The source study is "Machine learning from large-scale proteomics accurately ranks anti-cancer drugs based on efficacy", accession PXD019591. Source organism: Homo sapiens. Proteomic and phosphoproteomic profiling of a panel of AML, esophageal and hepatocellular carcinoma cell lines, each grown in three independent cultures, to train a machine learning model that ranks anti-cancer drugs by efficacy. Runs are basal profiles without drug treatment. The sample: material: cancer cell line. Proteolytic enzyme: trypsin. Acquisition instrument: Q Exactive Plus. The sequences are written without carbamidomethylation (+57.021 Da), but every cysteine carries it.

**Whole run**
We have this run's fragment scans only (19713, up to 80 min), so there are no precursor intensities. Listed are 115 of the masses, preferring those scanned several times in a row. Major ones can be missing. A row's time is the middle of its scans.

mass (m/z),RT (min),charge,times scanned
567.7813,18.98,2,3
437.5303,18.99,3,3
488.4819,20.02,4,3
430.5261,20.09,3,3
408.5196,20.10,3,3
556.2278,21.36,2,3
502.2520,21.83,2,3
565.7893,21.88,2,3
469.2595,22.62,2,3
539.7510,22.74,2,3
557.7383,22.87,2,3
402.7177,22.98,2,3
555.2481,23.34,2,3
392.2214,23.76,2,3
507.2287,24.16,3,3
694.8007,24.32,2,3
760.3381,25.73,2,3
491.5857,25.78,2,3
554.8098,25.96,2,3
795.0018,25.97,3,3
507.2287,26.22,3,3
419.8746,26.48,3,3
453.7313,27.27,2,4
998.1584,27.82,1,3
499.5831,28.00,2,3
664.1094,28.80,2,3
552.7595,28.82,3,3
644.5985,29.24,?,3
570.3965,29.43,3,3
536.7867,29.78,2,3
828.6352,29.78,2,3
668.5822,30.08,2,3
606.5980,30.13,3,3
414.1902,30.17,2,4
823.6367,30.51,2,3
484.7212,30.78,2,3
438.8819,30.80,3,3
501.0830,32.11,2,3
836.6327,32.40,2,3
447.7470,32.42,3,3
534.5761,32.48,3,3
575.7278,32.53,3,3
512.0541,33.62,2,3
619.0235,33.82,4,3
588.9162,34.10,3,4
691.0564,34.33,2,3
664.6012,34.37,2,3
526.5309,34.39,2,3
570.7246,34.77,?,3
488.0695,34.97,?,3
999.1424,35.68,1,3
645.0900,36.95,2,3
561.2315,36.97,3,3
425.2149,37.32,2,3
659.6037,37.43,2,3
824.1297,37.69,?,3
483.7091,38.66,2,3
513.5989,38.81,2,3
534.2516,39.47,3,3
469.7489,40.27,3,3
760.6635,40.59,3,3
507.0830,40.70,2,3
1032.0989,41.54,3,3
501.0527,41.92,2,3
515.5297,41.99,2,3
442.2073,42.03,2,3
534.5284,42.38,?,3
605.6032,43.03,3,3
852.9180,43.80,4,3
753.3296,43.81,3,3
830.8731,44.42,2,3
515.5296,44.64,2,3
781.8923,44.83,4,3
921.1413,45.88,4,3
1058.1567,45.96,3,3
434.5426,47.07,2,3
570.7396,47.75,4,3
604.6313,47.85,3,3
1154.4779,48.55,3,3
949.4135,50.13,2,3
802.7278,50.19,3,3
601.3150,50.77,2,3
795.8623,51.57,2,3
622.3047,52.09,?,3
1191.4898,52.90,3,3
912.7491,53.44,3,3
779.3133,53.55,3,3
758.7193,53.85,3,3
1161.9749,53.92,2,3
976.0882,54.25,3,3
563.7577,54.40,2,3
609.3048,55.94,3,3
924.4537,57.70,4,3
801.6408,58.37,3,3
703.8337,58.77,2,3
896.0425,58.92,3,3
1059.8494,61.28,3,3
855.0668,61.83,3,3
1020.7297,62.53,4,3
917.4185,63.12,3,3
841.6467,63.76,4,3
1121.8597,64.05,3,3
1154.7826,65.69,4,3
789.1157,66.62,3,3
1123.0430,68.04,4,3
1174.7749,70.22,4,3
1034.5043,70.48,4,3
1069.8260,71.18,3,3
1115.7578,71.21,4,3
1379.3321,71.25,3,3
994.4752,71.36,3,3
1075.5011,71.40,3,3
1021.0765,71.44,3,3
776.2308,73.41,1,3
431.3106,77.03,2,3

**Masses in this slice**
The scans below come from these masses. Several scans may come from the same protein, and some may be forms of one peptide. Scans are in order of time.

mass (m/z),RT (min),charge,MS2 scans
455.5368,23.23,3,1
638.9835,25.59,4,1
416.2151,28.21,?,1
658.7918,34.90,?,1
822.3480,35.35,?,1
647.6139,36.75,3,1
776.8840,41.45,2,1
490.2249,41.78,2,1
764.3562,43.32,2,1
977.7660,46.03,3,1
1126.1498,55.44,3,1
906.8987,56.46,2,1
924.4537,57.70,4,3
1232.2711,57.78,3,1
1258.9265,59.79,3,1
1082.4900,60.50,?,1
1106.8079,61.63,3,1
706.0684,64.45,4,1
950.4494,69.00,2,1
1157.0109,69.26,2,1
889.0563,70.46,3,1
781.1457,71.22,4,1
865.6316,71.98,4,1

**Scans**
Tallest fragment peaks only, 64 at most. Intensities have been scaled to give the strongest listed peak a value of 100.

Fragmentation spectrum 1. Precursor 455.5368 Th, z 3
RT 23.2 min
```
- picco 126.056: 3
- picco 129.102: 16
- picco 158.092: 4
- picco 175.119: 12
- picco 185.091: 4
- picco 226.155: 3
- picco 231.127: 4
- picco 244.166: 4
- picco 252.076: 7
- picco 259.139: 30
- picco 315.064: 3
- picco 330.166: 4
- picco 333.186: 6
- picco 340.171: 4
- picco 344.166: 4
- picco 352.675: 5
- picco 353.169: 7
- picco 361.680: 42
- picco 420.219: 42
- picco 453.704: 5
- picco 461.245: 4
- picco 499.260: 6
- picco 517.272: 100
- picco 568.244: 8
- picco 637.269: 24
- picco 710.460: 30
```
Peptide call: ATHGSNS[+79.9663]LPSSAR
Certainty: very likely
Lower-ranked matches: ATHGS[+79.9663]NSLPSSAR - long shot
Matched peaks for the leading candidate:
y_1 175.119
y_3 333.186
y_4 420.219
y_5 517.272
y_5++ 259.139
b_6 568.244
y_1-NH3 158.092
y_5-H2O 499.260
b_7-H3PO4 637.269
int PS 185.091

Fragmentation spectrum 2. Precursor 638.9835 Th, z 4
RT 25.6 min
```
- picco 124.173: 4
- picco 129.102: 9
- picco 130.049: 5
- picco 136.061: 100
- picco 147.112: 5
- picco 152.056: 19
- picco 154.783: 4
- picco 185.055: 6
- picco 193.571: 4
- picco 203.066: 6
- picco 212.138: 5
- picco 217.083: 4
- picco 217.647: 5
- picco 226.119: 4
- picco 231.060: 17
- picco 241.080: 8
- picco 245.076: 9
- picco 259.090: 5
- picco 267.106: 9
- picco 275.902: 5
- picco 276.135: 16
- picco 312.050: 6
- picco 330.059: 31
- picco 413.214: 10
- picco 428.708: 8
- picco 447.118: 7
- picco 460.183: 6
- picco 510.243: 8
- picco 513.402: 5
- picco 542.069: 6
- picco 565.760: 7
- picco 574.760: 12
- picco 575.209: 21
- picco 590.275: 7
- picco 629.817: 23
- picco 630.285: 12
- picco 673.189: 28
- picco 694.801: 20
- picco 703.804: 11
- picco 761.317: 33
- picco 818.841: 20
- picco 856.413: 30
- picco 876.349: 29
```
Peptide call: KM[+15.9949]S[+79.9663]DDEDDDEEEYGKEEHEK
Certainty: near certain
Matched peaks:
y_1 147.112
y_3 413.214
y_7 856.413
y_7++ 428.708
y_8++ 510.243
y_9++ 574.760
y_11++ 703.804
y_12++ 761.317
y_13++ 818.841
y_14++ 876.349
b_2 276.135
b_5 673.189
y_1-H2O 129.102
y_9-H2O++ 565.760
y_10-H2O++ 630.285
y_11-H2O++ 694.801
b_2-CH4SO 212.138
b_4-H3PO4 460.183
b_5-H3PO4 575.209
int DD-CO 203.066
int DE-CO 217.083
int DD 231.060
int EE-H2O 241.080
int DE 245.076
int EE 259.090
int EH 267.106

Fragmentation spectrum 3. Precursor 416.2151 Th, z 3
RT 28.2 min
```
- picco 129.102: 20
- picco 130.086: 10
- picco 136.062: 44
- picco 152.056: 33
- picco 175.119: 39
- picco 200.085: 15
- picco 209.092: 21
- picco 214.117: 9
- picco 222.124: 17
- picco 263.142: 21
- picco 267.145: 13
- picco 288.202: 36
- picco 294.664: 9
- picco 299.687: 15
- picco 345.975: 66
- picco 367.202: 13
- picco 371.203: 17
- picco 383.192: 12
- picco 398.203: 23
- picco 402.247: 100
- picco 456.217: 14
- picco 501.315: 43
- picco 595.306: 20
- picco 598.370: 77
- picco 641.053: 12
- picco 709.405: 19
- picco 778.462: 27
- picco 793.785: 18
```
Peptide call: NKQPT[+79.9663]PVNIR
Certainty: near certain
Matched peaks:
y_1 175.119
y_2 288.202
y_3 402.247
y_4 501.315
y_5 598.370
y_5++ 299.687
b_3 371.203
y_7-H3PO4 778.462
int VN 214.117

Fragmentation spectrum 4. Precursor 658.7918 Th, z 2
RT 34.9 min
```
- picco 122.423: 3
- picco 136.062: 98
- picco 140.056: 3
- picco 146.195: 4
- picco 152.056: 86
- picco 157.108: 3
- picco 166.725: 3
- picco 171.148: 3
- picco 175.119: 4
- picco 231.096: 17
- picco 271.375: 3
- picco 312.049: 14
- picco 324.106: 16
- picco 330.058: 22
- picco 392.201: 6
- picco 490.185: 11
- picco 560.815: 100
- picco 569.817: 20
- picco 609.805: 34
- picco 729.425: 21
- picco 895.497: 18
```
Peptide call: RS[+79.9663]PS[+79.9663]PLGTSVR
Certainty: very likely
Matched peaks:
y_1 175.119
y_7 729.425
b_2 324.106
y_1-H2O 157.108
y_9-H3PO4 895.497
b_4-H3PO4 490.185
parent-H3PO4++ 609.805

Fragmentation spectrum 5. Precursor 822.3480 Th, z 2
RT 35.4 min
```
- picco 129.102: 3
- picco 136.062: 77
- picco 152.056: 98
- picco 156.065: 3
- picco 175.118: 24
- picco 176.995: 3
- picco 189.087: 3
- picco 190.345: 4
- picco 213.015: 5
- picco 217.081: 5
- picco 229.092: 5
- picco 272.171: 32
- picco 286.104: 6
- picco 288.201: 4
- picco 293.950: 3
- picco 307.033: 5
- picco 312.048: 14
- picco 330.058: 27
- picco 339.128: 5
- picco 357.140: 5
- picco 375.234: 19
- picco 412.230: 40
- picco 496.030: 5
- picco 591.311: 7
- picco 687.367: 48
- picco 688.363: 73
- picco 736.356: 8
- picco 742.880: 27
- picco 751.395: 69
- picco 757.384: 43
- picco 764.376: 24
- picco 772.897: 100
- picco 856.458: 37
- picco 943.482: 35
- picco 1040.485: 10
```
Peptide call: ESSANNSVS[+79.9663]PSESLR
Certainty: near certain
Matched peaks:
y_1 175.118
y_2 288.201
y_3 375.234
y_5 591.311
y_6 688.363
b_2 217.081
y_7-H3PO4 757.384
y_8-H3PO4 856.458
y_9-H3PO4 943.482
b_3-H2O 286.104
b_4-H2O 357.140
a_2 189.087

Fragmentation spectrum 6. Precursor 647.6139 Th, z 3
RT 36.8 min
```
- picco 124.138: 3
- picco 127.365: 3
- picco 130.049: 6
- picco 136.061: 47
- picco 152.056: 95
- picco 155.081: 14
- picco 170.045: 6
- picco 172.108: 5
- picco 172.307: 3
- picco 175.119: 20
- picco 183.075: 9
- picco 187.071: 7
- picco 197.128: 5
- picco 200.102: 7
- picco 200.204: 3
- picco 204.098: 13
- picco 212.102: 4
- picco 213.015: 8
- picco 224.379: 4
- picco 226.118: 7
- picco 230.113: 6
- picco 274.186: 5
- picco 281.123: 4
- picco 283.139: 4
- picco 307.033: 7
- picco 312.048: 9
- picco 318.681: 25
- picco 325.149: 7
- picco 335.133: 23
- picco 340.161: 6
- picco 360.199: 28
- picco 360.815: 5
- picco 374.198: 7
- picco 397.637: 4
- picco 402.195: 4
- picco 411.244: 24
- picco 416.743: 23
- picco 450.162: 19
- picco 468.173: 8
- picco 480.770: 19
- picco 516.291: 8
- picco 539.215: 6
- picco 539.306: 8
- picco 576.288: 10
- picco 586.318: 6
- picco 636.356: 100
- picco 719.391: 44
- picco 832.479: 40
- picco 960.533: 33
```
Peptide call: QAS[+79.9663]TDAGTAGALT[+79.9663]PQHVR
Certainty: toss-up
Lower-ranked matches: QAST[+79.9663]DAGTAGALT[+79.9663]PQHVR - long shot; QASTDAGT[+79.9663]AGALT[+79.9663]PQHVR - long shot
Matched peaks for the leading candidate:
y_1 175.119
y_2 274.186
y_3 411.244
y_4 539.306
y_5 636.356
y_5++ 318.681
b_2 200.102
y_6-H3PO4 719.391
y_6-H3PO4++ 360.199
y_7-H3PO4 832.479
y_7-H3PO4++ 416.743
y_9-H3PO4 960.533
y_9-H3PO4++ 480.770
y_10-H3PO4++ 516.291
b_2-NH3 183.075
a_2 172.108
int DA 187.071
int AGT-H2O 212.102
int PQ 226.118
int AGT 230.113

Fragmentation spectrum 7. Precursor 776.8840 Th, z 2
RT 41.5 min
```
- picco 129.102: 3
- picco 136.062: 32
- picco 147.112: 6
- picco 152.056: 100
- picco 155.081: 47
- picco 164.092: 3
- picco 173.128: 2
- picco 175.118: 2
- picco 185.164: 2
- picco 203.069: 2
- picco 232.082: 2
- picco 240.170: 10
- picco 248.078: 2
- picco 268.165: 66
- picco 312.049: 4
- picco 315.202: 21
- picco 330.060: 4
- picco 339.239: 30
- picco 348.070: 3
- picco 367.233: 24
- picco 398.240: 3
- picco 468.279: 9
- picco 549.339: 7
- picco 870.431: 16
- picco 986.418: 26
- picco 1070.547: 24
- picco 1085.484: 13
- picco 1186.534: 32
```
Peptide call: PGLVTVTSSQST[+79.9663]PAK
Certainty: likely
Lower-ranked matches: PGLVTVTSSQS[+79.9663]TPAK - long shot; PGLVTVTSS[+79.9663]QSTPAK - long shot; PGLVTVTS[+79.9663]SQSTPAK - long shot
Matched peaks for the leading candidate:
y_1 147.112
y_3 315.202
y_9 986.418
y_10 1085.484
y_11 1186.534
b_2 155.081
b_3 268.165
b_4 367.233
b_5 468.279
y_1-H2O 129.102
y_4-H3PO4 398.240
b_6-H2O 549.339
a_3 240.170
a_4 339.239

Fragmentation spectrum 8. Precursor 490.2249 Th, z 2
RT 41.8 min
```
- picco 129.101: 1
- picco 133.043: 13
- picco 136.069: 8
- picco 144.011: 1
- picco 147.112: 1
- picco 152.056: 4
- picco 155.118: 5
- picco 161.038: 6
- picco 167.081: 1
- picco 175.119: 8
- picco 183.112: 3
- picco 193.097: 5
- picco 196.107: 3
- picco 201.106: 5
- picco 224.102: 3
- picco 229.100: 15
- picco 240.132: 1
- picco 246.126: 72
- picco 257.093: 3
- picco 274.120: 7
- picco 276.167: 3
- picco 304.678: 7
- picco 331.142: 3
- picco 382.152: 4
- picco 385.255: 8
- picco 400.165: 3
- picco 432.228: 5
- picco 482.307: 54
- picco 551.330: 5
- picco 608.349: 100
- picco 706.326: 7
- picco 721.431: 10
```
Peptide call: CLS[+79.9663]PGLPR
Certainty: likely
Lower-ranked matches: CLS[+79.9663]GPLPR - long shot
Matched peaks for the leading candidate:
y_1 175.119
y_3 385.255
y_6 706.326
b_2 274.120
y_6-H3PO4 608.349
y_6-H3PO4++ 304.678
y_7-H3PO4 721.431
a_1 133.043
a_2 246.126

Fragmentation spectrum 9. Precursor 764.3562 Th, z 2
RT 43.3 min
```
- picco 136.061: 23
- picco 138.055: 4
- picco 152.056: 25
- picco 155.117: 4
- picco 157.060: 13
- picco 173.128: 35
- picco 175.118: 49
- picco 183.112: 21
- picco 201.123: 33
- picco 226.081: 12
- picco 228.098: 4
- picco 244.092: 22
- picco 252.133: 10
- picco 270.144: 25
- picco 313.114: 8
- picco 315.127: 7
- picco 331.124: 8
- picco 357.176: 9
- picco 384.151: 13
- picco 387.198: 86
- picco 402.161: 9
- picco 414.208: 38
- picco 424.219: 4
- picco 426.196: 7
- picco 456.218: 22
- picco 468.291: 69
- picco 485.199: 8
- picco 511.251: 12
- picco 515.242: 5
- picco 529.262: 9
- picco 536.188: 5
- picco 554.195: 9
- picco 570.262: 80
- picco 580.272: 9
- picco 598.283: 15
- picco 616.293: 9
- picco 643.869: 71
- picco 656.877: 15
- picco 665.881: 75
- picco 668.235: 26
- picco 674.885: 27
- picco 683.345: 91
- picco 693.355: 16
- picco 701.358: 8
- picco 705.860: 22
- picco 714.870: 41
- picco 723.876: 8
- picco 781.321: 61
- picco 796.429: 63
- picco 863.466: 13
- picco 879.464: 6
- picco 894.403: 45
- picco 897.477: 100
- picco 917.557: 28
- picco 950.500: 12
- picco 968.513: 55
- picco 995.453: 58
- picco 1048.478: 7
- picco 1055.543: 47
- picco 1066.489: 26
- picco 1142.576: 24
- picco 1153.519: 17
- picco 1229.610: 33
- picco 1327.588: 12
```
Peptide call: LSSSSATLLNS[+79.9663]PDR
Certainty: near certain
Matched peaks:
y_1 175.118
y_3 387.198
y_4 554.195
y_5 668.235
y_6 781.321
y_7 894.403
y_8 995.453
y_9 1066.489
y_10 1153.519
y_12 1327.588
b_2 201.123
y_4-H3PO4 456.218
y_4-H2O 536.188
y_5-H3PO4 570.262
y_6-H3PO4 683.345
y_7-H3PO4 796.429
y_8-H3PO4 897.477
y_9-H3PO4 968.513
y_9-H2O 1048.478
y_10-H3PO4 1055.543
y_11-H3PO4 1142.576
y_12-H3PO4 1229.610
b_2-H2O 183.112
b_3-H2O 270.144
b_4-H2O 357.176
b_6-H2O 515.242
b_7-H2O 616.293
a_2 173.128

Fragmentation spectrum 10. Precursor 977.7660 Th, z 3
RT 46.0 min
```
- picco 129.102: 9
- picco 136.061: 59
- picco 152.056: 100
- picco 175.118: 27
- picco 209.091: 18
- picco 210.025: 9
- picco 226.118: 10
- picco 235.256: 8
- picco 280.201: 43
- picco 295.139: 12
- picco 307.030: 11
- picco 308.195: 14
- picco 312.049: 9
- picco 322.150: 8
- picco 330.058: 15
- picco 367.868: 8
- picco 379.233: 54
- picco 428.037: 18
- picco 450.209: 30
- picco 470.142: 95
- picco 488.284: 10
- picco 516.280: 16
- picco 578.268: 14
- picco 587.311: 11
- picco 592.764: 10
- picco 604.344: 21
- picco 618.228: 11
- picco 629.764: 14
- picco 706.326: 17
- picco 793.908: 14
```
Peptide call: QPPPLAPQSPQGGVM[+15.9949]GGSNS[+79.9663]NQQQQM[+15.9949]R
Certainty: toss-up
Lower-ranked matches: QPPPLAPQS[+79.9663]PQGGVM[+15.9949]GGSNSNQQQQM[+15.9949]R - long shot; QPPPLAPQSPQGGVM[+15.9949]GGS[+79.9663]NSNQQQQM[+15.9949]R - long shot
Matched peaks for the leading candidate:
y_1 175.118
y_2 322.150
y_3 450.209
y_4 578.268
y_5 706.326
b_2 226.118
b_6 604.344
b_2-NH3 209.091
b_5-NH3 516.280
b_6-NH3 587.311
int PPL 308.195
int PPLA 379.233

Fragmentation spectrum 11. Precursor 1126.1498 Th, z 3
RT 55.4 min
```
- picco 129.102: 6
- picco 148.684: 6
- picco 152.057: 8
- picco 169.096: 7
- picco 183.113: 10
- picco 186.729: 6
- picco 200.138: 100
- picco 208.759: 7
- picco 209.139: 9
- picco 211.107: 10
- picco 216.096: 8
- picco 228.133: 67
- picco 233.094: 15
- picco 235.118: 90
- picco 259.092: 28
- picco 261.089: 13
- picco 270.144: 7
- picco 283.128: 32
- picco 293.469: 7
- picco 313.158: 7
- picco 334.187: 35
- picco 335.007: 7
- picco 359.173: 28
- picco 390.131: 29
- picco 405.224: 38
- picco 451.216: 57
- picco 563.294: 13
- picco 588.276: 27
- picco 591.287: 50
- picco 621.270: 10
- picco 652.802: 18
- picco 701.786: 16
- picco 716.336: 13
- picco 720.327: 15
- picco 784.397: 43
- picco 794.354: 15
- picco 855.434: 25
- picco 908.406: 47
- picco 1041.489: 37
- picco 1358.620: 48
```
Peptide call: NIMTQQKDS[+79.9663]FEMEEVQSTEGEAPHVPATY
Certainty: very likely
Matched peaks:
y_2 283.128
y_4 451.216
y_7 784.397
y_8 855.434
y_10 1041.489
y_13 1358.620
b_2 228.133
b_3 359.173
b_5 588.276
b_6 716.336
b_11++ 701.786
b_2-NH3 211.107
b_11-H3PO4++ 652.802
a_2 200.138
int AP 169.096
int QS 216.096
int MT 233.094
int PH 235.118
int EE 259.092
int EM 261.089
int PAT 270.144
int PHV 334.187
int EME 390.131
int APHV 405.224

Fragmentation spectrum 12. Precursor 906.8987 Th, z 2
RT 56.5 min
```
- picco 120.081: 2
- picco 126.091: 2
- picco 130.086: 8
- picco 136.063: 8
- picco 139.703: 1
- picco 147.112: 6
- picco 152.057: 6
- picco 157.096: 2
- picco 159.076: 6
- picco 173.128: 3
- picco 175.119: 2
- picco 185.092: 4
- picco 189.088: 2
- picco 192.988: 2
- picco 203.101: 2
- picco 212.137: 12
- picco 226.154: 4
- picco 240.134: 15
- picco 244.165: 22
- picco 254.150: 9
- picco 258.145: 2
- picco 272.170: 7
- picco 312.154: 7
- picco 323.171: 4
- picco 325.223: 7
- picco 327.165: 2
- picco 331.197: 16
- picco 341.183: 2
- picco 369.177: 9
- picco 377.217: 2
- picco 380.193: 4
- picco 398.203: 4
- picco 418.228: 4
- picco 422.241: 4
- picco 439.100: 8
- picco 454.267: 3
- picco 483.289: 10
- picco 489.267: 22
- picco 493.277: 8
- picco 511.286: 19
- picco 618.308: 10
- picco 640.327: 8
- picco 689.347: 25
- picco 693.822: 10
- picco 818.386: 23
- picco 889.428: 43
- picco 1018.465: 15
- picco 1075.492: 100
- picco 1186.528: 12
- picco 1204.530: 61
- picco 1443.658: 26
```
Peptide call: ASLGS[+79.9663]LEGEAEAEASSPK
Certainty: near certain
Matched peaks:
y_1 147.112
y_2 244.165
y_3 331.197
y_4 418.228
y_5 489.267
y_6 618.308
y_7 689.347
y_8 818.386
y_9 889.428
y_10 1018.465
y_11 1075.492
y_12 1204.530
b_2 159.076
y_1-NH3 130.086
y_2-H2O 226.154
y_12-H2O 1186.528
y_14-H3PO4++ 693.822
y_15-H3PO4 1443.658
b_3-H2O 254.150
b_5-H3PO4 398.203
b_6-H3PO4 511.286
b_7-H3PO4 640.327
int SP-CO 157.096
int SP 185.092
int SLG-H2O 240.134
int SLG 258.145

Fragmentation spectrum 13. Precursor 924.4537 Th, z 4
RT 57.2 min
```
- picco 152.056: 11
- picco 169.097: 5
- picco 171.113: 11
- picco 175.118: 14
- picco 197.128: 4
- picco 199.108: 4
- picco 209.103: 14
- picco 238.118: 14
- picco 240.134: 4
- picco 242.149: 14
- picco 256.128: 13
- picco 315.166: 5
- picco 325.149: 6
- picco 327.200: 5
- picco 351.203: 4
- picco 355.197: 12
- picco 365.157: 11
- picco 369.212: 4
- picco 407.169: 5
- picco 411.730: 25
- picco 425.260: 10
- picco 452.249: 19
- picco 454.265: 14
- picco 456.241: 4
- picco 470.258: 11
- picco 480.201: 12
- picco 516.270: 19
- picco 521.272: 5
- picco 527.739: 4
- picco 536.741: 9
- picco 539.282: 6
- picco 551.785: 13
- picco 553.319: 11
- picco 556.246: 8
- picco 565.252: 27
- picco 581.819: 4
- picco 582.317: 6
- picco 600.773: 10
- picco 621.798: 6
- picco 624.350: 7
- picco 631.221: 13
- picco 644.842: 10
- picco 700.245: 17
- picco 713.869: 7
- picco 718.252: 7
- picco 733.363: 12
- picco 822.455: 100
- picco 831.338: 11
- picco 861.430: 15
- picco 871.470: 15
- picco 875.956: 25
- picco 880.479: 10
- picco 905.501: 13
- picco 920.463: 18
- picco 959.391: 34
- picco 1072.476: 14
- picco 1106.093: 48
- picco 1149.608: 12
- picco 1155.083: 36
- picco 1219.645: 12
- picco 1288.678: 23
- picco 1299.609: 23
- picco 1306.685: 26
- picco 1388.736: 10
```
Peptide call: AHSS[+79.9663]PASLQLGAVSPGTLTPTGVVS[+79.9663]GPAATPTAQHLR
Certainty: long shot
Lower-ranked matches: AHSS[+79.9663]PASLQLGAVSPGTLTPT[+79.9663]GVVSGPAATPTAQHLR - long shot; AHSS[+79.9663]PASLQLGAVSPGTLT[+79.9663]PTGVVSGPAATPTAQHLR - long shot; AHSS[+79.9663]PASLQLGAVSPGTLTPTGVVSGPAAT[+79.9663]PTAQHLR - long shot
Matched peaks for the leading candidate:
y_1 175.118
y_3 425.260
y_4 553.319
y_5 624.350
y_7 822.455
y_7++ 411.730
y_11++ 581.819
y_12 1219.645
y_18++ 920.463
b_2 209.103
b_6 631.221
b_7 718.252
b_8 831.338
b_9 959.391
b_9++ 480.201
b_10 1072.476
b_10++ 536.741
b_11++ 565.252
b_12++ 600.773
b_13 1299.609
b_24++ 1155.083
y_8-H2O 905.501
y_18-H3PO4++ 871.470
y_24-H3PO4++ 1149.608
b_4-H3PO4 365.157
b_7-H2O 700.245
b_8-H3PO4 733.363
b_8-H2O++ 407.169
b_10-H2O++ 527.739
b_11-H3PO4++ 516.270
b_11-H2O++ 556.246
b_12-H3PO4++ 551.785
b_24-H3PO4++ 1106.093
int PA 169.097
int LG 171.113
int TP 199.108
int PAS-H2O 238.118
int PAA 240.134
int LQ 242.149
int PAS 256.128
int GAVS 315.166
int AVSP 355.197
int PASL 369.212
int PTGVV 454.265
int PGTLT 470.258
int PAATPT 539.282
y_11++ M+1 582.317

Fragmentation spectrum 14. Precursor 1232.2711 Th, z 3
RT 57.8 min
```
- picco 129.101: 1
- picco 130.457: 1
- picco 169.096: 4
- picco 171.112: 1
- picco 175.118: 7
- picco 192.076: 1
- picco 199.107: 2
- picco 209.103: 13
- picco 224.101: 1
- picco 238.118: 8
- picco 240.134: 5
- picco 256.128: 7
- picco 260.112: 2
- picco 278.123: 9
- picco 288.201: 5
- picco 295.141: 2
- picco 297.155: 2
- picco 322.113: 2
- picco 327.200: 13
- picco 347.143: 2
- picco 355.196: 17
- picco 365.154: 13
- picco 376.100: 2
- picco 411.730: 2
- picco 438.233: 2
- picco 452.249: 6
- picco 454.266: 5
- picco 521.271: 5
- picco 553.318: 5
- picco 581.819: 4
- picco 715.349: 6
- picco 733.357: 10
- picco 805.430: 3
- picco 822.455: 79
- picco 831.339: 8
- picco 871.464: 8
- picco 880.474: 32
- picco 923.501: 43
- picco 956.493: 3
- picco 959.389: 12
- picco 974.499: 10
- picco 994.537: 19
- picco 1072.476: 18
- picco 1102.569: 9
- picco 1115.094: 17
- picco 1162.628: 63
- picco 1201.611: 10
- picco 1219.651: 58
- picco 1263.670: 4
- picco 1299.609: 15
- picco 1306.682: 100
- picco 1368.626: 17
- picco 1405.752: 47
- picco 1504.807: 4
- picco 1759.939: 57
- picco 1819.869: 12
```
Peptide call: AHS[+79.9663]SPASLQLGAVS[+79.9663]PGTLTPTGVVSGPAATPTAQHLR
Certainty: toss-up
Lower-ranked matches: AHSS[+79.9663]PASLQLGAVS[+79.9663]PGTLTPTGVVSGPAATPTAQHLR - long shot
Matched peaks for the leading candidate:
y_1 175.118
y_2 288.201
y_4 553.318
y_7 822.455
y_7++ 411.730
y_8 923.501
y_9 994.537
y_11 1162.628
y_11++ 581.819
y_12 1219.651
y_13 1306.682
y_14 1405.752
y_15 1504.807
y_18 1759.939
y_18++ 880.474
y_23++ 1115.094
b_2 209.103
b_3 376.100
b_8 831.339
b_9 959.389
b_10 1072.476
b_13 1299.609
y_7-NH3 805.430
y_18-H2O++ 871.464
b_3-H3PO4 278.123
b_4-H3PO4 365.154
b_8-H3PO4 733.357
b_10-H3PO4 974.499
b_12-H3PO4 1102.569
b_14-H3PO4 1368.626
int PA 169.096
int LG 171.112
int TP 199.107
int SPA-H2O 238.118
int PAA 240.134
int SPA 256.128
int GPAA 297.155
int PTGV 355.196
int PAATP 438.233
int PTGVV 454.266

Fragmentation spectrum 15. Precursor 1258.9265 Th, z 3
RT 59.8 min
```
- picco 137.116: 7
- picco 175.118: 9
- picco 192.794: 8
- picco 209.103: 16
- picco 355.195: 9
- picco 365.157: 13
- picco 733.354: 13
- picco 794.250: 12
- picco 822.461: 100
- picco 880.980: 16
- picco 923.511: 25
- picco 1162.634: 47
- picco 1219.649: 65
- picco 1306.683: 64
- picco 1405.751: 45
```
Peptide call: AHSS[+79.9663]PASLQLGAVS[+79.9663]PGTLT[+79.9663]PTGVVSGPAATPTAQHLR
Certainty: long shot
Lower-ranked matches: AHSS[+79.9663]PASLQLGAVS[+79.9663]PGT[+79.9663]LTPTGVVSGPAATPTAQHLR - long shot; AHSS[+79.9663]PASLQLGAVS[+79.9663]PGTLTPT[+79.9663]GVVSGPAATPTAQHLR - long shot; AHS[+79.9663]SPASLQLGAVS[+79.9663]PGTLT[+79.9663]PTGVVSGPAATPTAQHLR - long shot
Matched peaks for the leading candidate:
y_1 175.118
y_7 822.461
y_8 923.511
y_11 1162.634
y_12 1219.649
y_13 1306.683
y_14 1405.751
b_2 209.103
b_4-H3PO4 365.157
b_8-H3PO4 733.354
int PTGV 355.195

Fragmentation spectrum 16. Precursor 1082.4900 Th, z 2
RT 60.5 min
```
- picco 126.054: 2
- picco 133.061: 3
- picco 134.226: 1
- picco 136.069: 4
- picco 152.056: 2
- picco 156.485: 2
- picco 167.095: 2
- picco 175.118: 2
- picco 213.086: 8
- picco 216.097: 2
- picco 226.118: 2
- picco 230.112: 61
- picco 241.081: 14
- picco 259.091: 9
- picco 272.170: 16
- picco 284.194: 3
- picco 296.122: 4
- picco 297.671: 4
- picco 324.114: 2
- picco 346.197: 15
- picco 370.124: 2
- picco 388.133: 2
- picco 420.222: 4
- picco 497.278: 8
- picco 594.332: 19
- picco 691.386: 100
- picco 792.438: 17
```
Peptide call: unassigned

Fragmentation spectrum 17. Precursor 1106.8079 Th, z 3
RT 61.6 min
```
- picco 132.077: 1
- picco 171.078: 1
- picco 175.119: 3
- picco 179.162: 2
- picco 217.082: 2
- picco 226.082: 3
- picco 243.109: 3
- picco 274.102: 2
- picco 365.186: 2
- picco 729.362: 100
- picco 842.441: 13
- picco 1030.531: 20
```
Peptide call: T[+79.9663]PDDFLNSVDEMDTGDTINQSTLPSQQNR
Certainty: long shot
Lower-ranked matches: TPDDFLNS[+79.9663]VDEMDTGDTINQSTLPSQQNR - long shot; TPDDFLNSVDEMDTGDT[+79.9663]INQSTLPSQQNR - long shot; TPDDFLNSVDEMDT[+79.9663]GDTINQSTLPSQQNR - long shot
Matched peaks for the leading candidate:
y_1 175.119
y_6 729.362
y_6++ 365.186
y_7 842.441
y_9 1030.531
int DT 217.082
int NQ 243.109
int DTG 274.102

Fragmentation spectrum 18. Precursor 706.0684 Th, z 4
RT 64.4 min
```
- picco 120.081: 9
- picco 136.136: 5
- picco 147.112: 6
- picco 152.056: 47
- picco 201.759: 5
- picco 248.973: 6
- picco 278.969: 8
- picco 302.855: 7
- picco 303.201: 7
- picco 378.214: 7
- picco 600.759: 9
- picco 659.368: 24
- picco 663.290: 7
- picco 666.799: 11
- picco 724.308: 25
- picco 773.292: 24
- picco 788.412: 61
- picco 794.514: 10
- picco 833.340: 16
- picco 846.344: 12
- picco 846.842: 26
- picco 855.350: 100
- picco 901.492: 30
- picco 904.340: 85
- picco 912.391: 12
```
Peptide call: RTS[+79.9663]FDDRLEDDDFDLIEENLGVK
Certainty: toss-up
Lower-ranked matches: RT[+79.9663]SFDDRLEDDDFDLIEENLGVK - long shot
Matched peaks for the leading candidate:
y_1 147.112
y_3 303.201
y_6 659.368
y_7 788.412
y_8 901.492
b_9++ 600.759
b_12++ 773.292
b_14++ 904.340
b_12-H3PO4++ 724.308
b_14-H3PO4++ 855.350
imm. F 120.081

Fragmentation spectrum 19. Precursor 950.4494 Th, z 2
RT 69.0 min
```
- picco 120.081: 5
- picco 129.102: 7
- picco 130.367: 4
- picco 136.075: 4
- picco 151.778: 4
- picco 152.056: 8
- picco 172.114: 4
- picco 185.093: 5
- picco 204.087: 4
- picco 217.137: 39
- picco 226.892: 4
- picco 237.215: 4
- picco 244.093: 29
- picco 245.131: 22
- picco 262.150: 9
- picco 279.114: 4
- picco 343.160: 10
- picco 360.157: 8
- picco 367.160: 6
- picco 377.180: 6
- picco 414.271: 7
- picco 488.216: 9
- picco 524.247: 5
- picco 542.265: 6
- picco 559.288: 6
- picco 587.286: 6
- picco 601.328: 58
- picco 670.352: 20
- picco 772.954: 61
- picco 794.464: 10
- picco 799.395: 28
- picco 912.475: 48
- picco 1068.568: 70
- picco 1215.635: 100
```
Peptide call: MIDQVFGVLES[+79.9663]PELSR
Certainty: near certain
Matched peaks:
y_2 262.150
y_5 601.328
b_2 245.131
b_3 360.157
b_4 488.216
b_5 587.286
y_6-H3PO4 670.352
y_7-H3PO4 799.395
y_8-H3PO4 912.475
y_10-H3PO4 1068.568
y_11-H3PO4 1215.635
a_2 217.137
a_5 559.288
int DQ 244.093
int DQV 343.160
imm. F 120.081

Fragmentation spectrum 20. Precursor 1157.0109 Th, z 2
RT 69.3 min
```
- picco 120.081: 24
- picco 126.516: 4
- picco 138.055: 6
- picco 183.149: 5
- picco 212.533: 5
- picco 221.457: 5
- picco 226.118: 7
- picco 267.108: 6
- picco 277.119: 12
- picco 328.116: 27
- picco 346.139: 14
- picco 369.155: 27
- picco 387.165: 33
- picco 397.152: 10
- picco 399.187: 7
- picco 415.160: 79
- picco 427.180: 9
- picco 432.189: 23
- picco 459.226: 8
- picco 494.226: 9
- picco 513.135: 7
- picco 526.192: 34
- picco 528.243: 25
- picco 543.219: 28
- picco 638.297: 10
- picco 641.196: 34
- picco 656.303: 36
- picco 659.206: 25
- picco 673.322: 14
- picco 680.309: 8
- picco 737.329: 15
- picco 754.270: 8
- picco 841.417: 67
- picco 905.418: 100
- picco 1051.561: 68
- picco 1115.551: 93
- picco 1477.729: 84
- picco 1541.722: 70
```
Peptide call: QS[+79.9663]SFEIPDDVPLPAGWEM[+15.9949]AK
Certainty: toss-up
Lower-ranked matches: QSS[+79.9663]FEIPDDVPLPAGWEM[+15.9949]AK - long shot
Matched peaks for the leading candidate:
y_4 494.226
y_5 680.309
y_6 737.329
y_8 905.418
y_10 1115.551
y_14 1541.722
b_5 659.206
y_8-CH4SO 841.417
y_10-CH4SO 1051.561
y_14-CH4SO 1477.729
b_4-H3PO4 432.189
b_4-NH3 513.135
b_5-H2O 641.196
int PAG 226.118
int PDD 328.116
int PDDV 427.180
imm. F 120.081

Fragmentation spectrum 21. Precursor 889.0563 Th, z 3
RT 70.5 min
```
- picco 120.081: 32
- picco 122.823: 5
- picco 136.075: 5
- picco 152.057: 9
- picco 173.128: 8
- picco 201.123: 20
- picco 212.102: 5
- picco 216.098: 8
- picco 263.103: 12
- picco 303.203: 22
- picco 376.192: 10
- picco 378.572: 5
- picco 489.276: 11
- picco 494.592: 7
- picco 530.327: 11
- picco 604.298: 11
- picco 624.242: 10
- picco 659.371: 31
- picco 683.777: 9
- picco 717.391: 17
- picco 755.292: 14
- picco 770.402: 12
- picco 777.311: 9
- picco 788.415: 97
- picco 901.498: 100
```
Peptide call: TS[+79.9663]FDDRLEDDDFDLIEENLGVK
Certainty: toss-up
Lower-ranked matches: T[+79.9663]SFDDRLEDDDFDLIEENLGVK - long shot
Matched peaks for the leading candidate:
y_3 303.203
y_5 530.327
y_6 659.371
y_7 788.415
y_8 901.498
y_7-H2O 770.402
b_13-H3PO4++ 777.311
int FD 263.103
imm. F 120.081

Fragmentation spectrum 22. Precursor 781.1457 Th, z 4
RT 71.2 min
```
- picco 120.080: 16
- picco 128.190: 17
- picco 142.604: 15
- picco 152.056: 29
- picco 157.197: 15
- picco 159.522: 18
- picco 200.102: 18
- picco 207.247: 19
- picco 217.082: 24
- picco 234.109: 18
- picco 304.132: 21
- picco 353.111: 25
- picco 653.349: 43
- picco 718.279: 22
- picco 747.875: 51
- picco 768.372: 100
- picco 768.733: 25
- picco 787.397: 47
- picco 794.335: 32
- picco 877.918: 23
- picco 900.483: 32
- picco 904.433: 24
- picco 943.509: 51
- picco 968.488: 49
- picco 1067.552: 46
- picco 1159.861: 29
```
Peptide call: M[+15.9949]GVEAVIALLEATPDTPACVVSLN[+0.9840]GNHAVR
Certainty: very likely
Matched peaks:
y_6 653.349
y_7 768.372
y_9 968.488
y_10 1067.552
y_14++ 747.875
y_17++ 904.433
b_3 304.132
b_8 787.397
b_9 900.483
int DT 217.082

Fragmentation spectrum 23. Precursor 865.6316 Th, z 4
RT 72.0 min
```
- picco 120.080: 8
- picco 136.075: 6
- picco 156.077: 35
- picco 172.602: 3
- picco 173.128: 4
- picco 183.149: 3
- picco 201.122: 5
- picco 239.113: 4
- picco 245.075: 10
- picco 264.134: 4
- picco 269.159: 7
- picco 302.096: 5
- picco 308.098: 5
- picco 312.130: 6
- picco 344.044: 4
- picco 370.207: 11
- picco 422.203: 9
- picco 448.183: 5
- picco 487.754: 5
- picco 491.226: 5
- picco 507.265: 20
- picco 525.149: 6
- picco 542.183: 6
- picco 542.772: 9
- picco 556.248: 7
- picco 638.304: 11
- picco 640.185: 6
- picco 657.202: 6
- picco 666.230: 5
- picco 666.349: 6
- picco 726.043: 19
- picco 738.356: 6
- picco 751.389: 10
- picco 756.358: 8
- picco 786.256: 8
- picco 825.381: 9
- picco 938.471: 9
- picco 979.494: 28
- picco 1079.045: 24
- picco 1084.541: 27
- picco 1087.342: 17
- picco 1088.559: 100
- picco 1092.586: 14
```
Peptide call: GGQS[+79.9663]DDDEDEGVPASYHTVSLQLLDLMHTLH
Certainty: very likely
Matched peaks:
y_1 156.077
y_2 269.159
y_3 370.207
y_4 507.265
y_5 638.304
y_6 751.389
y_8 979.494
y_9 1092.586
y_19++ 1088.559
y_19+++ 726.043
b_4-H3PO4 312.130
b_6-H3PO4 542.183
b_7-H3PO4 657.202
b_8-H3PO4 786.256
b_11-H3PO4 1087.342
int TV-CO 173.128
int TV 201.122
int HT 239.113
int DE 245.075
int DEG 302.096
int PASYH 556.248
imm. Y 136.075

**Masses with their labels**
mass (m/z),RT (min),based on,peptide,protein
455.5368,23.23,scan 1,ATHGSNS[+79.9663]LPSSAR (site uncertain),DLG5
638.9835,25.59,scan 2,KM[+15.9949]S[+79.9663]DDEDDDEEEYGKEEHEK,SUPT6H
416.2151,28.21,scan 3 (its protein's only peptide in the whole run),NKQPT[+79.9663]PVNIR,CHTOP (rests on one peptide)
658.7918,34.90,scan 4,RS[+79.9663]PS[+79.9663]PLGTSVR,PHLDB2
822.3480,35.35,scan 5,ESSANNSVS[+79.9663]PSESLR,TLE3
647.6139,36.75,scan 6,QAS[+79.9663]TDAGTAGALT[+79.9663]PQHVR (site uncertain),YAP1
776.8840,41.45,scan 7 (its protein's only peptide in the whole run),PGLVTVTSSQST[+79.9663]PAK (site uncertain),DTL (rests on one peptide)
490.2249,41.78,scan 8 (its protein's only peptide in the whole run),CLS[+79.9663]PGLPR (uncertain),"PRKCH, if the peptide is right (rests on one peptide)"
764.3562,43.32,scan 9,LSSSSATLLNS[+79.9663]PDR,MAP7
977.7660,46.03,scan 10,QPPPLAPQSPQGGVM[+15.9949]GGSNS[+79.9663]NQQQQM[+15.9949]R (site uncertain),YAP1
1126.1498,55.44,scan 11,NIMTQQKDS[+79.9663]FEMEEVQSTEGEAPHVPATY,ITPRID2
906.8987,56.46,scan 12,ASLGS[+79.9663]LEGEAEAEASSPK,AHNAK
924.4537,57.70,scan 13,AHSS[+79.9663]PASLQLGAVSPGTLTPTGVVS[+79.9663]GPAATPTAQHLR (only a guess),"YAP1, if the peptide is right"
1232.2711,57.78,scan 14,AHS[+79.9663]SPASLQLGAVS[+79.9663]PGTLTPTGVVSGPAATPTAQHLR (site uncertain),YAP1
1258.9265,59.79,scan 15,AHSS[+79.9663]PASLQLGAVS[+79.9663]PGTLT[+79.9663]PTGVVSGPAATPTAQHLR (only a guess),"YAP1, if the peptide is right"
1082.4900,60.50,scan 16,unassigned,-
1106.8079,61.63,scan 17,T[+79.9663]PDDFLNSVDEMDTGDTINQSTLPSQQNR (only a guess),"YAP1, if the peptide is right"
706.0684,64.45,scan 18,RTS[+79.9663]FDDRLEDDDFDLIEENLGVK (site uncertain),SUPT6H
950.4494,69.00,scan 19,MIDQVFGVLES[+79.9663]PELSR,CEP170B
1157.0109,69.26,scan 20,QS[+79.9663]SFEIPDDVPLPAGWEM[+15.9949]AK (site uncertain),YAP1
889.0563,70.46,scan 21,TS[+79.9663]FDDRLEDDDFDLIEENLGVK (site uncertain),SUPT6H
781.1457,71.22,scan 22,M[+15.9949]GVEAVIALLEATPDTPACVVSLN[+0.9840]GNHAVR,PFKP
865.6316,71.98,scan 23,GGQS[+79.9663]DDDEDEGVPASYHTVSLQLLDLMHTLH,GBF1

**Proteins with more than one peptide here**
- Scans 2, 18 and 21: 3 peptides of Transcription elongation factor SPT6 (SUPT6H, Q7KZ85). These scans cover residues 89-111 and 123-142 of its 1726 residues.
- Scans 6, 10, 14 and 20: 4 peptides of Transcriptional coactivator YAP1 (YAP1, P46937). These scans cover residues 107-181 and 281-307 of its 504 residues. Scans 13, 15 and 17 may belong here too.